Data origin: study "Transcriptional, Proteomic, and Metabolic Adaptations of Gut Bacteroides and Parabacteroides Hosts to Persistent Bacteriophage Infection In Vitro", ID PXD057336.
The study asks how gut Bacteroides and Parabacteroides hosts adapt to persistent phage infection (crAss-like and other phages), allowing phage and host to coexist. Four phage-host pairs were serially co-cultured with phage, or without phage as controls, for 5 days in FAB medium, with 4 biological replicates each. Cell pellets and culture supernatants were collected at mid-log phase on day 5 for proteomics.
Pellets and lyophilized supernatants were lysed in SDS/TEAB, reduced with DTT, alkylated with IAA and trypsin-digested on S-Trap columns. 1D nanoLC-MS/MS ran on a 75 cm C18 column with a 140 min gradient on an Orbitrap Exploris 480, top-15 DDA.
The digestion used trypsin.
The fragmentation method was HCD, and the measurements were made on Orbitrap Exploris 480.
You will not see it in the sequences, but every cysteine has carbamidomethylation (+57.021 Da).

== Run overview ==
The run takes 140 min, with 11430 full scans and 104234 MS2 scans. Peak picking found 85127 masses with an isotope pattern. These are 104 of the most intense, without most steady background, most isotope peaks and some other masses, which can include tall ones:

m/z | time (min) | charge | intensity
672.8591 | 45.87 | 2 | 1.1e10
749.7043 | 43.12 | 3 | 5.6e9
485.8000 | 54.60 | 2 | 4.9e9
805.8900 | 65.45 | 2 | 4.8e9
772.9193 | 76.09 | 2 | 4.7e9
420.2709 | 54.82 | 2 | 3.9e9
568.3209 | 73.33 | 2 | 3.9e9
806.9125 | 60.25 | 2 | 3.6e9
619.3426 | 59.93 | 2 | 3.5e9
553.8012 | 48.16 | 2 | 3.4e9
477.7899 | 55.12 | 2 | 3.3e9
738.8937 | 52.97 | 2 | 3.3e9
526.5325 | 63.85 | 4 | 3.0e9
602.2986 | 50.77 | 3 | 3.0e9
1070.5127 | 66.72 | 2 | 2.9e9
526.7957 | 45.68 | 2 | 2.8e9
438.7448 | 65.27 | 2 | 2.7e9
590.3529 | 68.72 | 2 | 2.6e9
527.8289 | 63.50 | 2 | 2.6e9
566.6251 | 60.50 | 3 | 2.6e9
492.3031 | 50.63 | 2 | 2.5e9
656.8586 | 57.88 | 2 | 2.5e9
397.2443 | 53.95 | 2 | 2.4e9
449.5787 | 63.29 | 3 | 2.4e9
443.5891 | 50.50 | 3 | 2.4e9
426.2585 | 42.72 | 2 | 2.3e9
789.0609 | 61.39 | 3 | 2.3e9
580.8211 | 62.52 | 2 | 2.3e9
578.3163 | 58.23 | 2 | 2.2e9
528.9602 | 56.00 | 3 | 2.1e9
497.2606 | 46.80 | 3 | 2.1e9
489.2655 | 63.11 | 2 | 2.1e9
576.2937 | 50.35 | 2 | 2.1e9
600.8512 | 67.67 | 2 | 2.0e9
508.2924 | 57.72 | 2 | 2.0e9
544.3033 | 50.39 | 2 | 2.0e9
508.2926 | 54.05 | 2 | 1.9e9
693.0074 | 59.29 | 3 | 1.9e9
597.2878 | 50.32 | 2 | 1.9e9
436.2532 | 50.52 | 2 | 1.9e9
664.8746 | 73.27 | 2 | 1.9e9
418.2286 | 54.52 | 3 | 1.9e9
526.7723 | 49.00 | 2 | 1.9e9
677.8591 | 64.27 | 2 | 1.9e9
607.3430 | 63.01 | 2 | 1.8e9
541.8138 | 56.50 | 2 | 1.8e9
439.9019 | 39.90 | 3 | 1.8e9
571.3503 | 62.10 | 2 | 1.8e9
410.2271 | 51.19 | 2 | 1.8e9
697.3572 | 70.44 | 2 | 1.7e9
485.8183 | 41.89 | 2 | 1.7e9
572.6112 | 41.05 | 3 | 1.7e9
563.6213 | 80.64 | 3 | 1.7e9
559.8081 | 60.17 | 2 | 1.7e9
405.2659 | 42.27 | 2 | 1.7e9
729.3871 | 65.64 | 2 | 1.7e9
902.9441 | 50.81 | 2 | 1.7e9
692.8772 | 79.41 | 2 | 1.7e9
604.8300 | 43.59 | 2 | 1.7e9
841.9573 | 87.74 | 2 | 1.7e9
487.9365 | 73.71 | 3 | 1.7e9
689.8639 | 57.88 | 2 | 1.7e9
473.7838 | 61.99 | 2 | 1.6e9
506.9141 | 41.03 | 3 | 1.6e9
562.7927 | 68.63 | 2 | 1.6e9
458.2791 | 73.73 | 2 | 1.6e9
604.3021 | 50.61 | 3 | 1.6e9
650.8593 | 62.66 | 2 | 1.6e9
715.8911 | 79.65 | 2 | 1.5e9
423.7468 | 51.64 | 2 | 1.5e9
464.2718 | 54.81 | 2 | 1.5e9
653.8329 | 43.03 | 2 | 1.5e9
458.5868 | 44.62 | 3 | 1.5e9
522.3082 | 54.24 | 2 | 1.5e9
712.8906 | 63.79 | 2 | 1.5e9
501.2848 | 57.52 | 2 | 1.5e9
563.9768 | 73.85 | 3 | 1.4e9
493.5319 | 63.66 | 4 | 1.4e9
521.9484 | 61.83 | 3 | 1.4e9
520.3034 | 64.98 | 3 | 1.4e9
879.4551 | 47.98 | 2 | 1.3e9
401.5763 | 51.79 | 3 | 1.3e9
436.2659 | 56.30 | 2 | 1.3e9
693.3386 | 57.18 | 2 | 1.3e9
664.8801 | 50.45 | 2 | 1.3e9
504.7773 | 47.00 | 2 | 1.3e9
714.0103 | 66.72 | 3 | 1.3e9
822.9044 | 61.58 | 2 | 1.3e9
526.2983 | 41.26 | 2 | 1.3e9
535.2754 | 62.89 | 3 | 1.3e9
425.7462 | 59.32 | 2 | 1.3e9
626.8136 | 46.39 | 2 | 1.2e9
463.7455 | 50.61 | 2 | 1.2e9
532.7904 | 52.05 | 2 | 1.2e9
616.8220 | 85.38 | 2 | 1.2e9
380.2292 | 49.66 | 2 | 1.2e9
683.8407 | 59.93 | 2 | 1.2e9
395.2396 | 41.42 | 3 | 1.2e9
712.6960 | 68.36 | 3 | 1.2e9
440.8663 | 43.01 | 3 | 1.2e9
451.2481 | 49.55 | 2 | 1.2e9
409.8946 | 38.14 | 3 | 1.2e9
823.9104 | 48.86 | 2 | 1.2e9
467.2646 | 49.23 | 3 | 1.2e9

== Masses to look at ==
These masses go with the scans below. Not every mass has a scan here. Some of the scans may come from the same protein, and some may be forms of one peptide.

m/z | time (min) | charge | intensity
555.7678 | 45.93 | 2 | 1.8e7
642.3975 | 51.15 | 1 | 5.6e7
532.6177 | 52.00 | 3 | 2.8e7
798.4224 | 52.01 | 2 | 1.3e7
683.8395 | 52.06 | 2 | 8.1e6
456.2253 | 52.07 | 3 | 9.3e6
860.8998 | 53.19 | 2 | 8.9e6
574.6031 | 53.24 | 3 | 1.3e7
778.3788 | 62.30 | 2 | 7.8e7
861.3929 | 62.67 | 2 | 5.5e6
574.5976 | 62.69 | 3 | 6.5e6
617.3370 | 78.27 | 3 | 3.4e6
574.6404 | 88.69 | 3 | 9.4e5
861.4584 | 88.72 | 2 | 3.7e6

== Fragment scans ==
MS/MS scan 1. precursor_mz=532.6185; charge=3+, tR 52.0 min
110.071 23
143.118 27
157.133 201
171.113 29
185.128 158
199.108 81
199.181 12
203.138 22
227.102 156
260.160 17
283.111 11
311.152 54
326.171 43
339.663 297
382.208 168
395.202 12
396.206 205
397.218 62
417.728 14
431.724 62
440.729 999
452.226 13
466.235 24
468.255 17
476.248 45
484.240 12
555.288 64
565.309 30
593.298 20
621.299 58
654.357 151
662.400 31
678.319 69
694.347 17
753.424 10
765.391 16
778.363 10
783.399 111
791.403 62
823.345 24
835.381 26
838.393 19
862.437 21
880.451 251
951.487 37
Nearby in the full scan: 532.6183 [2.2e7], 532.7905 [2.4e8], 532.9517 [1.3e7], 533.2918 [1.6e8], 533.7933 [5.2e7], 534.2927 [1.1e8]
Call: ILHGGLAVGDSGSDGIK (confidence 60%)
From: SusC/RagA family TonB-linked outer membrane protein (DWX27_10575, A0A415NAB7, Bacteroides intestinalis), if the peptide is right
Peak assignments: y8 at 778.363, y9 +G at 835.381, b7 at 662.400, a2 at 199.181, Imm-H at 110.071
Apparently also in the isolation window: IAPEVSAHGIA (2+, m/z 532.79): b2 at 185.128, y2 at 203.138, y3 at 260.160, y4 at 397.218, y5 at 468.255, y6 at 555.288, y7 at 654.357, y8 at 783.399, b9 at 862.437, y9 at 880.451, y10 at 951.487

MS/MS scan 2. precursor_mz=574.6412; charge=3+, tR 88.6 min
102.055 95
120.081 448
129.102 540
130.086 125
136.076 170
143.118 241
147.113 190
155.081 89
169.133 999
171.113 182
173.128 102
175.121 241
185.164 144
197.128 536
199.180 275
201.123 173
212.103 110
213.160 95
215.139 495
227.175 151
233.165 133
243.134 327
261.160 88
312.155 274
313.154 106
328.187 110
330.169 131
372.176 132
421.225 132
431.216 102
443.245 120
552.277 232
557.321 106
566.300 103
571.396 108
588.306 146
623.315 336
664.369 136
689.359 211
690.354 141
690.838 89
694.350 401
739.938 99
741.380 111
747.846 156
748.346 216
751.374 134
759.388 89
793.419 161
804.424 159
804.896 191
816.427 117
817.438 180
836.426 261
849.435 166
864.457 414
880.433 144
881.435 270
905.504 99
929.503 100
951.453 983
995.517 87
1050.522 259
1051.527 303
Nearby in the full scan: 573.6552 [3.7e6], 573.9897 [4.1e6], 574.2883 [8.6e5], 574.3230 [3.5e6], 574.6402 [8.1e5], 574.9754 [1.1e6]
Call: TTDLINTVAVAAGSNFK (confidence 99%)
From: SusC/RagA family TonB-linked outer membrane protein (DWX27_10575, A0A415NAB7, Bacteroides intestinalis)
Peak assignments: y1 +K at 147.113, y5 at 552.277, y6 +A at 623.315, y7 +A at 694.350, y8 +V at 793.419, y9 +A at 864.457, b4 at 431.216, b7 +INT at 759.388, y1-H2O at 129.102, y1-NH3 at 130.086, b7-H2O at 741.380, Imm-F at 120.081

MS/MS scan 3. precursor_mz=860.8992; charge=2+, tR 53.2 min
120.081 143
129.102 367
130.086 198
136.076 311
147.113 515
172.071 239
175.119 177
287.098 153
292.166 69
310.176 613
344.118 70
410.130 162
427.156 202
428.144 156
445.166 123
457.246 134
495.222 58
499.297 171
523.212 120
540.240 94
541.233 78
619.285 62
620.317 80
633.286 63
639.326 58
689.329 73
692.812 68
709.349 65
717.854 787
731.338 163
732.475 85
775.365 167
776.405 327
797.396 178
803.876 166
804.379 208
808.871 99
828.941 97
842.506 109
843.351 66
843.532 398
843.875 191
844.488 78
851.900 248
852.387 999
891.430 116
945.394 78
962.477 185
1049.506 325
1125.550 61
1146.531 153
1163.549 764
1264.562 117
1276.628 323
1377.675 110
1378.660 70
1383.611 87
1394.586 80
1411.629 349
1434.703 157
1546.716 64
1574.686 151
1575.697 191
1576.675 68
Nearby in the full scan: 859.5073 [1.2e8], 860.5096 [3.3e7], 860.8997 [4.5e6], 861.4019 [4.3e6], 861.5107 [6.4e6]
Call: NGDGTINSADRYFYK (confidence 99%)
From: SusC/RagA family TonB-linked outer membrane protein (DWX27_10575, A0A415NAB7, Bacteroides intestinalis)
Peak assignments: y1 +K at 147.113, y2 +Y at 310.176, y3 +F at 457.246, y4 +Y at 620.317, y5 +R at 776.405, y6 +D at 891.430, y7 +A at 962.477, y8 +S at 1049.506, y9 +N at 1163.549, y10 +I at 1276.628, y11 +T at 1377.675, y12 +G at 1434.703, y12++ at 717.854, y13++ +D at 775.365, y14++ +G at 803.876, b2 +NG at 172.071, b3 +D at 287.098, b4 +G at 344.118, b5 +T at 445.166, b10 at 945.394, b12 +RY at 1264.562, b13 +F at 1411.629, b14 +Y at 1574.686, y1-H2O at 129.102, y1-NH3 at 130.086, y2-H2O at 292.166, y9-NH3 at 1146.531, y12-NH3++ at 709.349, b5-H2O at 427.156, b5-NH3 at 428.144, b6-H2O at 540.240, b6-NH3 at 541.233, b13-NH3 at 1394.586, p-H2O++ at 851.900, p-NH3++ at 852.387, Imm-F at 120.081, Imm-Y at 136.076, y14++ M+1 at 804.379, b14 M+1 at 1575.697

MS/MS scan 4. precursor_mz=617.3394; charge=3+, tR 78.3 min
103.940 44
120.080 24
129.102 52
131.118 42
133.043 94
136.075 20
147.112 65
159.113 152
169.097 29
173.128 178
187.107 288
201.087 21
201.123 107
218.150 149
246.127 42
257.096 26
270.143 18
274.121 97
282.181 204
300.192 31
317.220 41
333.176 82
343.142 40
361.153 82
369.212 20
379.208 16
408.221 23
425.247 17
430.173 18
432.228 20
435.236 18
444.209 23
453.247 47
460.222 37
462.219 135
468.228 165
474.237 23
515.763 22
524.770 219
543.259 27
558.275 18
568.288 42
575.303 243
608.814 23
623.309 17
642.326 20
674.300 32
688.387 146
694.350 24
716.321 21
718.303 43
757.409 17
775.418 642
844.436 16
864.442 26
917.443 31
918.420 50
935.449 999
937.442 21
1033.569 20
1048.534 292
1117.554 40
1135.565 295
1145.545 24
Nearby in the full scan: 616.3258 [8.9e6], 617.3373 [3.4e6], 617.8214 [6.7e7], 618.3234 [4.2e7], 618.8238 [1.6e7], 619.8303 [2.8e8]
Compared with scan 2, this peptide measures about 128.09 Da heavier. The peaks in common include that scan's y1, y6, y7 and y9.
Call: KTTDLINTVAVAAGSNFK (confidence 90%)
From: SusC/RagA family TonB-linked outer membrane protein (DWX27_10575, A0A415NAB7, Bacteroides intestinalis)
Peak assignments: y1 +K at 147.112, y3 +NF at 408.221, y6 +AGS at 623.309, y7 +A at 694.350, y9 +AV at 864.442, y1-H2O at 129.102, y8-H2O at 775.418, b8-H2O++ at 435.236, Imm-F at 120.080
Apparently also in the isolation window: VSICSIIEDAK (2+, m/z 617.82): b2 at 187.107, y2 at 218.150, b3 at 300.192, y3 at 333.176, b4 at 460.222, y4 at 462.219, y5 at 575.303, y6 at 688.387, y8 at 935.449, y10 at 1135.565

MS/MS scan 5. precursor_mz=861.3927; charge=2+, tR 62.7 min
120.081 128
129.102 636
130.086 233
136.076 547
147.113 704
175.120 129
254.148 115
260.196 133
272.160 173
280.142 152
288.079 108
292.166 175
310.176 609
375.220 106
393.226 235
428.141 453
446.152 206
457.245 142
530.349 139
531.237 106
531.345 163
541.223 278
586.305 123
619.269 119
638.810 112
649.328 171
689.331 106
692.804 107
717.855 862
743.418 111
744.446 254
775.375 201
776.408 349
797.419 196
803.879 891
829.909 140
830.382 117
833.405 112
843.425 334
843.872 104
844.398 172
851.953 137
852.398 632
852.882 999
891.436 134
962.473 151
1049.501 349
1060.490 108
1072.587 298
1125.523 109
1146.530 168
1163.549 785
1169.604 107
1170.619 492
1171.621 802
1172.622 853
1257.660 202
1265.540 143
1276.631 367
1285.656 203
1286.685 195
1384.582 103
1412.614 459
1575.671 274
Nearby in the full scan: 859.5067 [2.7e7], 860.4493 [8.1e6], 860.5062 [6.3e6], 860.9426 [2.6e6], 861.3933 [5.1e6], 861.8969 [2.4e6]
Compared with scan 3, the neutral mass is about 0.99 Da heavier. Shared peaks include scan 3's y6, y7, y8, y9, y10, y12++, y13++ and y14++. Shifted by that mass: scan 3's b3 to 288.079, b5 to 446.152, b12 to 1265.540, b13 to 1412.614, b14 to 1575.671.
Call: N[Deamidated]GDGTINSADRYFYK (confidence 99%)
From: SusC/RagA family TonB-linked outer membrane protein (DWX27_10575, A0A415NAB7, Bacteroides intestinalis)
Peak assignments: y1 +K at 147.113, y2 +Y at 310.176, y3 +F at 457.245, y5 +RY at 776.408, y6 +D at 891.436, y7 +A at 962.473, y8 +S at 1049.501, y9 +N at 1163.549, y10 +I at 1276.631, y12++ +GT at 717.855, y13++ +D at 775.375, y14++ +G at 803.879, b3 +N[Deamidated]GD at 288.079, b5 +GT at 446.152, b12 at 1265.540, b13 +F at 1412.614, b14 +Y at 1575.671, y1-H2O at 129.102, y1-NH3 at 130.086, y2-H2O at 292.166, y9-NH3 at 1146.530, b5-H2O at 428.141, b6-H2O at 541.223, p-NH3++ at 852.882, int(GTI-H2O) at 254.148, int(GTI) at 272.160, Imm-F at 120.081, Imm-Y at 136.076

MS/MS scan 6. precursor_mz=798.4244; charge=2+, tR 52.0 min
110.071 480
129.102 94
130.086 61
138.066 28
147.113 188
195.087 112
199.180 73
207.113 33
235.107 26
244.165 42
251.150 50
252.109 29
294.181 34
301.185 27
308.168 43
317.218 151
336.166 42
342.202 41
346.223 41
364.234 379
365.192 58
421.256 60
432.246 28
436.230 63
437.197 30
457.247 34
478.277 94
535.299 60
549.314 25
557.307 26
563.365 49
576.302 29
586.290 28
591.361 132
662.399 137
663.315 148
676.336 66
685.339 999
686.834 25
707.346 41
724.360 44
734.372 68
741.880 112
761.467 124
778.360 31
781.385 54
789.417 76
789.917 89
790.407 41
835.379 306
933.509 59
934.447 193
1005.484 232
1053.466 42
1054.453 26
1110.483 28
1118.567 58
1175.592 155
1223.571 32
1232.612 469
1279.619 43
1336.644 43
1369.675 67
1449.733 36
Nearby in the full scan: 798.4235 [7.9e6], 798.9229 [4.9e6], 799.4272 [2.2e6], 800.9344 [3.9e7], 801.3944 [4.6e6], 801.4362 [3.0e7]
Call: ILHGGLAVGDSGSDGIK (confidence 99%)
From: SusC/RagA family TonB-linked outer membrane protein (DWX27_10575, A0A415NAB7, Bacteroides intestinalis)
Peak assignments: y1 +K at 147.113, y3 +GI at 317.218, y4 +D at 432.246, y6 +GS at 576.302, y8 +DS at 778.360, y9 +G at 835.379, y10 +V at 934.447, y11 +A at 1005.484, y12 +L at 1118.567, y13 +G at 1175.592, y14 +G at 1232.612, y15 +H at 1369.675, y15++ at 685.339, y16++ +L at 741.880, b3 +ILH at 364.234, b4 +G at 421.256, b5 +G at 478.277, b6 +L at 591.361, b7 +A at 662.399, b8 +V at 761.467, b10 +GD at 933.509, b14 at 1279.619, b15 +G at 1336.644, b16 +I at 1449.733, y1-H2O at 129.102, y1-NH3 at 130.086, y15-H2O++ at 676.336, b3-H2O at 346.223, a2 at 199.180, a6 at 563.365, p-H2O++ at 789.417, p-NH3++ at 789.917, int(HG) at 195.087, int(LH) at 251.150, int(HGG) at 252.109, int(LHGG) at 365.192, Imm-H at 110.071

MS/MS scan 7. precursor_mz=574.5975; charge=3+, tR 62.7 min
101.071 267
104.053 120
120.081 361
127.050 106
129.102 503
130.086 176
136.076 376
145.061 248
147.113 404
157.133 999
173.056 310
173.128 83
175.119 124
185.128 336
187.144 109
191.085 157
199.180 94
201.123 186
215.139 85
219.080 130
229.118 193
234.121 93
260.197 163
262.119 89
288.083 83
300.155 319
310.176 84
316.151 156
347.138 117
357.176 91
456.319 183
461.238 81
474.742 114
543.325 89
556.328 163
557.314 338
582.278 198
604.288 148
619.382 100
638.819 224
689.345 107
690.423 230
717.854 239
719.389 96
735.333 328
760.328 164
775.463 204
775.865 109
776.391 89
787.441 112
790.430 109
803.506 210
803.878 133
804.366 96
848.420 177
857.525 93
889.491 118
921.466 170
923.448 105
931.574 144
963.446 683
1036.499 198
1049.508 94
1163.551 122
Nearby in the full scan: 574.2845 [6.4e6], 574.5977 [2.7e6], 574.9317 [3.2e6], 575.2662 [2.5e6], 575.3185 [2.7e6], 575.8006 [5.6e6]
Same neutral mass as scan 5, at another charge and at about the same time. The peaks in common include scan 5's b3, y1, y2, y8, y9, y12++ and y14++.
Call: N[Deamidated]GDGTINSADRYFYK (confidence 98%)
From: SusC/RagA family TonB-linked outer membrane protein (DWX27_10575, A0A415NAB7, Bacteroides intestinalis)
Peak assignments: y1 +K at 147.113, y2 +Y at 310.176, y8 at 1049.508, y9 +N at 1163.551, y9++ at 582.278, y10++ +I at 638.819, y11++ +T at 689.345, y12++ +G at 717.854, y14++ +GD at 803.878, b2 +N[Deamidated]G at 173.056, b3 +D at 288.083, y1-H2O at 129.102, y1-NH3 at 130.086, a2 at 145.061, Imm-F at 120.081, Imm-Y at 136.076

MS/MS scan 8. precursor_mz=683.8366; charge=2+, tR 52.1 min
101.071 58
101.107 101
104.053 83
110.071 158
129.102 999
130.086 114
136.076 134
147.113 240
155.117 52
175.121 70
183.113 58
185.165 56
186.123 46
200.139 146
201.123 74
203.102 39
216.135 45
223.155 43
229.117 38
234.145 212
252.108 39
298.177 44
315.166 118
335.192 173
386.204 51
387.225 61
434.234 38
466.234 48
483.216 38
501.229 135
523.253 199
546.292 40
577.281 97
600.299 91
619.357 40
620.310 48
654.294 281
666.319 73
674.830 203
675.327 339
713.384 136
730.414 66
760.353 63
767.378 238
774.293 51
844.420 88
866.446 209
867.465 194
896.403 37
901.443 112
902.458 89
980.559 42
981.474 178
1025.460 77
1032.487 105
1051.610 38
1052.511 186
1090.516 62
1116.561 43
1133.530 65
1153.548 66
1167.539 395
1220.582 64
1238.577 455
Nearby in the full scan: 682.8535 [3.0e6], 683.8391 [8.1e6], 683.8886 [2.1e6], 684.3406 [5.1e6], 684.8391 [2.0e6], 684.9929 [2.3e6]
Call: KADADVIMGMTSK (confidence 99%)
From: SusC/RagA family TonB-linked outer membrane protein (DWX27_10575, A0A415NAB7, Bacteroides intestinalis)
Peak assignments: y1 +K at 147.113, y2 +S at 234.145, y3 +T at 335.192, y4 +M at 466.234, y5 +G at 523.253, y6 +M at 654.294, y7 +I at 767.378, y8 +V at 866.446, y9 +D at 981.474, y10 +A at 1052.511, y11 +D at 1167.539, y12 +A at 1238.577, b2 +KA at 200.139, b3 +D at 315.166, b4 +A at 386.204, b5 +D at 501.229, b6 +V at 600.299, b7 +I at 713.384, b8 +M at 844.420, b9 +G at 901.443, b10 +M at 1032.487, b11 +T at 1133.530, y1-H2O at 129.102, y1-NH3 at 130.086, y2-H2O at 216.135, b2-NH3 at 183.113, b5-H2O at 483.216, a1 at 101.107, p-H2O++ at 674.830, p-NH3++ at 675.327, Imm-M at 104.053

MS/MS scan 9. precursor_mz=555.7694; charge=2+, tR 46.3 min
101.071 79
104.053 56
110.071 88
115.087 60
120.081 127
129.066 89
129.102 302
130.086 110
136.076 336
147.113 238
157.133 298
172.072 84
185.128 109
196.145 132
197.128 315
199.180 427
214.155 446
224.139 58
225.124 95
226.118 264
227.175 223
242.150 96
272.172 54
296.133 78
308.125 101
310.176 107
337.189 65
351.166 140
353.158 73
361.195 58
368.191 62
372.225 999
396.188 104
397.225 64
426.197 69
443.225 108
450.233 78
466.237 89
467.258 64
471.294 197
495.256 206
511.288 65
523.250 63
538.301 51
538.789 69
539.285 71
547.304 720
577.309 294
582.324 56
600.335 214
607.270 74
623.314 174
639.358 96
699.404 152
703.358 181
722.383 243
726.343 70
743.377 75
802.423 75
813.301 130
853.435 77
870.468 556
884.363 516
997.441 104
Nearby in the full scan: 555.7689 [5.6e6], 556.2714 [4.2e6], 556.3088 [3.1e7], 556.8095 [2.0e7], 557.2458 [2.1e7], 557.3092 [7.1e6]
Call: LLASDDADYK (confidence 90%)
From: SusC/RagA family TonB-linked outer membrane protein (DWX27_10575, A0A415NAB7, Bacteroides intestinalis)
Peak assignments: y1 +K at 147.113, y2 +Y at 310.176, y8 at 884.363, y9 +L at 997.441, b2 +LL at 227.175, y1-H2O at 129.102, y1-NH3 at 130.086, a2 at 199.180, Imm-Y at 136.076
Apparently also in the isolation window: QIGNVEVPQK (2+, m/z 556.31): b2 at 242.150, y3 at 372.225, y4 at 471.294, y5 at 600.335, y6 at 699.404, y8 at 870.468

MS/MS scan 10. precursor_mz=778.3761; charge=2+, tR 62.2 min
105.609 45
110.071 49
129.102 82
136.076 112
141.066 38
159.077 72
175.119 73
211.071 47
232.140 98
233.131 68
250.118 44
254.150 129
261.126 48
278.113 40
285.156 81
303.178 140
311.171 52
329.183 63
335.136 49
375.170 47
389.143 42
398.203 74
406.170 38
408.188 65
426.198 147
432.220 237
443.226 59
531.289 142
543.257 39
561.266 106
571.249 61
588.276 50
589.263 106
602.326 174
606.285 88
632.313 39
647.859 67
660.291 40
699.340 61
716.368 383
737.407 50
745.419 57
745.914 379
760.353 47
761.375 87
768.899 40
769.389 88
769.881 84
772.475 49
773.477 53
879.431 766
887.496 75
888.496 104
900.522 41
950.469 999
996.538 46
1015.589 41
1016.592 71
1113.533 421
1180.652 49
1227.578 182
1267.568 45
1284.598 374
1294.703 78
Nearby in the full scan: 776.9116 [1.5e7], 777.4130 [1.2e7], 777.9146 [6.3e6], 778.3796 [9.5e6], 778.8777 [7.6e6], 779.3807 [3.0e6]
Call: ASLGNYAYNAVEAGR (confidence 99%)
From: SusC/RagA family TonB-linked outer membrane protein (DWX27_10575, A0A415NAB7, Bacteroides intestinalis)
Peak assignments: y1 +R at 175.119, y2 +G at 232.140, y3 +A at 303.178, y4 +E at 432.220, y5 +V at 531.289, y6 +A at 602.326, y7 +N at 716.368, y8 +Y at 879.431, y9 +A at 950.469, y10 +Y at 1113.533, y11 +N at 1227.578, y12 +G at 1284.598, y13++ +L at 699.340, b2 +AS at 159.077, b4 +LG at 329.183, b5 +N at 443.226, b6 +Y at 606.285, y12-NH3 at 1267.568, b2-H2O at 141.066, b3-H2O at 254.150, b4-H2O at 311.171, b5-NH3 at 426.198, b6-H2O at 588.276, b6-NH3 at 589.263, int(NY-CO) at 250.118, int(NY) at 278.113, int(LGN) at 285.156, int(GNY) at 335.136, int(GNYA) at 406.170, Imm-Y at 136.076

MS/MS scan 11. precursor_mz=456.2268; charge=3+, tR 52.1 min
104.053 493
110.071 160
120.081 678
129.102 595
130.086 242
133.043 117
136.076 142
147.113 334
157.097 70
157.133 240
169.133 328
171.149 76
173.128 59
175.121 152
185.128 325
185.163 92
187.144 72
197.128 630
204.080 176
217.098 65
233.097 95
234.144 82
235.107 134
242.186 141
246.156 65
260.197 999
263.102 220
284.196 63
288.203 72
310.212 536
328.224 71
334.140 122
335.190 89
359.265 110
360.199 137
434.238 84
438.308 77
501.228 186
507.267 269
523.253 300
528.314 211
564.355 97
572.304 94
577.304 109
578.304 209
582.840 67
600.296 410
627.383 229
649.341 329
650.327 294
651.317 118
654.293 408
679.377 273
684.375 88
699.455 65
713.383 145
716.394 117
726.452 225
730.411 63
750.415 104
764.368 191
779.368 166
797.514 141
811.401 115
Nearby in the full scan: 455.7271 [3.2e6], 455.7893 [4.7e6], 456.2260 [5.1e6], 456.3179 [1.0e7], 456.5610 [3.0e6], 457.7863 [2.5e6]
The same neutral mass as scan 8, in a different charge state and at about the same time. The peaks in common include that scan's b5, b6, b7, y1, y2, y3, y5 and y6.
Call: KADADVIMGMTSK (confidence 99%)
From: SusC/RagA family TonB-linked outer membrane protein (DWX27_10575, A0A415NAB7, Bacteroides intestinalis)
Peak assignments: y1 +K at 147.113, y2 +S at 234.144, y3 +T at 335.190, y5 +GM at 523.253, y6 +M at 654.293, b5 at 501.228, b6 +V at 600.296, b7 +I at 713.383, y1-H2O at 129.102, y1-NH3 at 130.086, a6 at 572.304, Imm-M at 104.053
Apparently also in the isolation window: FDAAFGGAR (2+, m/z 456.22): y2 at 246.156, b2 at 263.102, b3 at 334.140, y4 at 360.199, y5 at 507.267, y6 at 578.304, y7 at 649.341, y8 at 764.368

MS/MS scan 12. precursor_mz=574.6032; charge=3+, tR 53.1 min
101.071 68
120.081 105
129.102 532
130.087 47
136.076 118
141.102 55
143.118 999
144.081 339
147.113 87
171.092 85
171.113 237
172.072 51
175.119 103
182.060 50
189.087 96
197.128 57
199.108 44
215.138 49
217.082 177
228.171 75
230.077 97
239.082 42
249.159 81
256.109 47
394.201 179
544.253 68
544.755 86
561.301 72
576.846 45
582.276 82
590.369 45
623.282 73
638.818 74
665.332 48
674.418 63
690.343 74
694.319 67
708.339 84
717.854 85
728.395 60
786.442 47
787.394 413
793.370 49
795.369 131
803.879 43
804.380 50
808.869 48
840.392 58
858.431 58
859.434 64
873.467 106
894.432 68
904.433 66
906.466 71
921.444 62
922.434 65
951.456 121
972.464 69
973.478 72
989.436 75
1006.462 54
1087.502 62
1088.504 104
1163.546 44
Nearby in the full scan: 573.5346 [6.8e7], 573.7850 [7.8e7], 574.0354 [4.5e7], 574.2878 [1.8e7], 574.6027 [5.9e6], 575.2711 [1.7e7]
Call: NGDGTINSADRYFYK via the M+1 peak (confidence 90%)
From: SusC/RagA family TonB-linked outer membrane protein (DWX27_10575, A0A415NAB7, Bacteroides intestinalis)
Peak assignments: y1 +K at 147.113, y9 at 1163.546, y9++ at 582.276, y10++ +I at 638.818, y12++ +GT at 717.854, y14++ +GD at 803.879, b2 +NG at 172.072, y1-H2O at 129.102, y1-NH3 at 130.087, y14-NH3++ at 795.369, Imm-F at 120.081, Imm-Y at 136.076, y14++ M+1 at 804.380

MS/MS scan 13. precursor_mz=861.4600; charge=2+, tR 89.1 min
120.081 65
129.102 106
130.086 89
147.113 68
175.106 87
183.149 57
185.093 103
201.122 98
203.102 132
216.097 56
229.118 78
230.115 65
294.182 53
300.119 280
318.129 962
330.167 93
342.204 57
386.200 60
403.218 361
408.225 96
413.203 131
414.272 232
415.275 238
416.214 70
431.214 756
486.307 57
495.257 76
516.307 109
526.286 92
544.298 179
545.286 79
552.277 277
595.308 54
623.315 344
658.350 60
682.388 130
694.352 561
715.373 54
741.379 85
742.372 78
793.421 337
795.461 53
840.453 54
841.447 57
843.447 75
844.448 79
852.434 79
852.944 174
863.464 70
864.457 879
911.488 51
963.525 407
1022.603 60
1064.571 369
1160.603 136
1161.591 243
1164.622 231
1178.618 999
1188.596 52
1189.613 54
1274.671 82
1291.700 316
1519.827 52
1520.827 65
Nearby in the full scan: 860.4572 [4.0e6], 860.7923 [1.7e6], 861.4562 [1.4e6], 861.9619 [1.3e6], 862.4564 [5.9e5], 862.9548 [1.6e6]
The same neutral mass as scan 2, in a different charge state. The peaks in common include scan 2's b4, y1, y5, y6, y7, y8 and y9.
Call: TTDLINTVAVAAGSNFK (confidence 99%)
From: SusC/RagA family TonB-linked outer membrane protein (DWX27_10575, A0A415NAB7, Bacteroides intestinalis)
Peak assignments: y1 +K at 147.113, y2 +F at 294.182, y3 +N at 408.225, y4 +S at 495.257, y5 +G at 552.277, y6 +A at 623.315, y7 +A at 694.352, y8 +V at 793.421, y9 +A at 864.457, y10 +V at 963.525, y11 +T at 1064.571, y12 +N at 1178.618, y13 +I at 1291.700, b2 +TT at 203.102, b3 +D at 318.129, b4 +L at 431.214, b5 +I at 544.298, y1-H2O at 129.102, y1-NH3 at 130.086, y12-H2O at 1160.603, y12-NH3 at 1161.591, y13-NH3 at 1274.671, b2-H2O at 185.093, b3-H2O at 300.119, b4-H2O at 413.203, b5-H2O at 526.286, b7-H2O at 741.379, b8-H2O at 840.453, b9-H2O at 911.488, a2 at 175.106, a4 at 403.218, a5 at 516.307, p-NH3++ at 852.944, int(TV) at 201.122, int(NT) at 216.097, int(DL) at 229.118, int(TDL) at 330.167, int(DLI) at 342.204, int(NTVA) at 386.200, Imm-F at 120.081

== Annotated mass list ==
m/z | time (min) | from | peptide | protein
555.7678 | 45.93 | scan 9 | LLASDDADYK | SusC/RagA family TonB-linked outer membrane protein (A0A415NAB7)
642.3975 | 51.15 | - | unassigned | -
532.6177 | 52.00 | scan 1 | ILHGGLAVGDSGSDGIK (uncertain) | SusC/RagA family TonB-linked outer membrane protein (A0A415NAB7), if the peptide is right
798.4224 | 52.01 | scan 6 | ILHGGLAVGDSGSDGIK | SusC/RagA family TonB-linked outer membrane protein (A0A415NAB7)
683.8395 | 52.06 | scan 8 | KADADVIMGMTSK | SusC/RagA family TonB-linked outer membrane protein (A0A415NAB7)
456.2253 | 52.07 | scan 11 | KADADVIMGMTSK | SusC/RagA family TonB-linked outer membrane protein (A0A415NAB7)
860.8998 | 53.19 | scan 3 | NGDGTINSADRYFYK | SusC/RagA family TonB-linked outer membrane protein (A0A415NAB7)
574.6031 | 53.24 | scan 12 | NGDGTINSADRYFYK via the M+1 peak | SusC/RagA family TonB-linked outer membrane protein (A0A415NAB7)
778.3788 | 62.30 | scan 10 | ASLGNYAYNAVEAGR | SusC/RagA family TonB-linked outer membrane protein (A0A415NAB7)
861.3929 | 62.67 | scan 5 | N[Deamidated]GDGTINSADRYFYK | SusC/RagA family TonB-linked outer membrane protein (A0A415NAB7)
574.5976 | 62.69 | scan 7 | N[Deamidated]GDGTINSADRYFYK | SusC/RagA family TonB-linked outer membrane protein (A0A415NAB7)
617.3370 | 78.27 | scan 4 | KTTDLINTVAVAAGSNFK | SusC/RagA family TonB-linked outer membrane protein (A0A415NAB7)
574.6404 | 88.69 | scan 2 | TTDLINTVAVAAGSNFK | SusC/RagA family TonB-linked outer membrane protein (A0A415NAB7)
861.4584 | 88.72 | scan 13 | TTDLINTVAVAAGSNFK | SusC/RagA family TonB-linked outer membrane protein (A0A415NAB7)

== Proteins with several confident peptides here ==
- Scans 2, 3, 4, 5, 6, 7, 8, 9, 10, 11, 12 and 13: 7 peptides of SusC/RagA family TonB-linked outer membrane protein (DWX27_10575, A0A415NAB7, Bacteroides intestinalis). These scans cover residues 741-758, 805-831, 864-891 and 905-919 of its 1031 residues. Scan 1 may belong here too.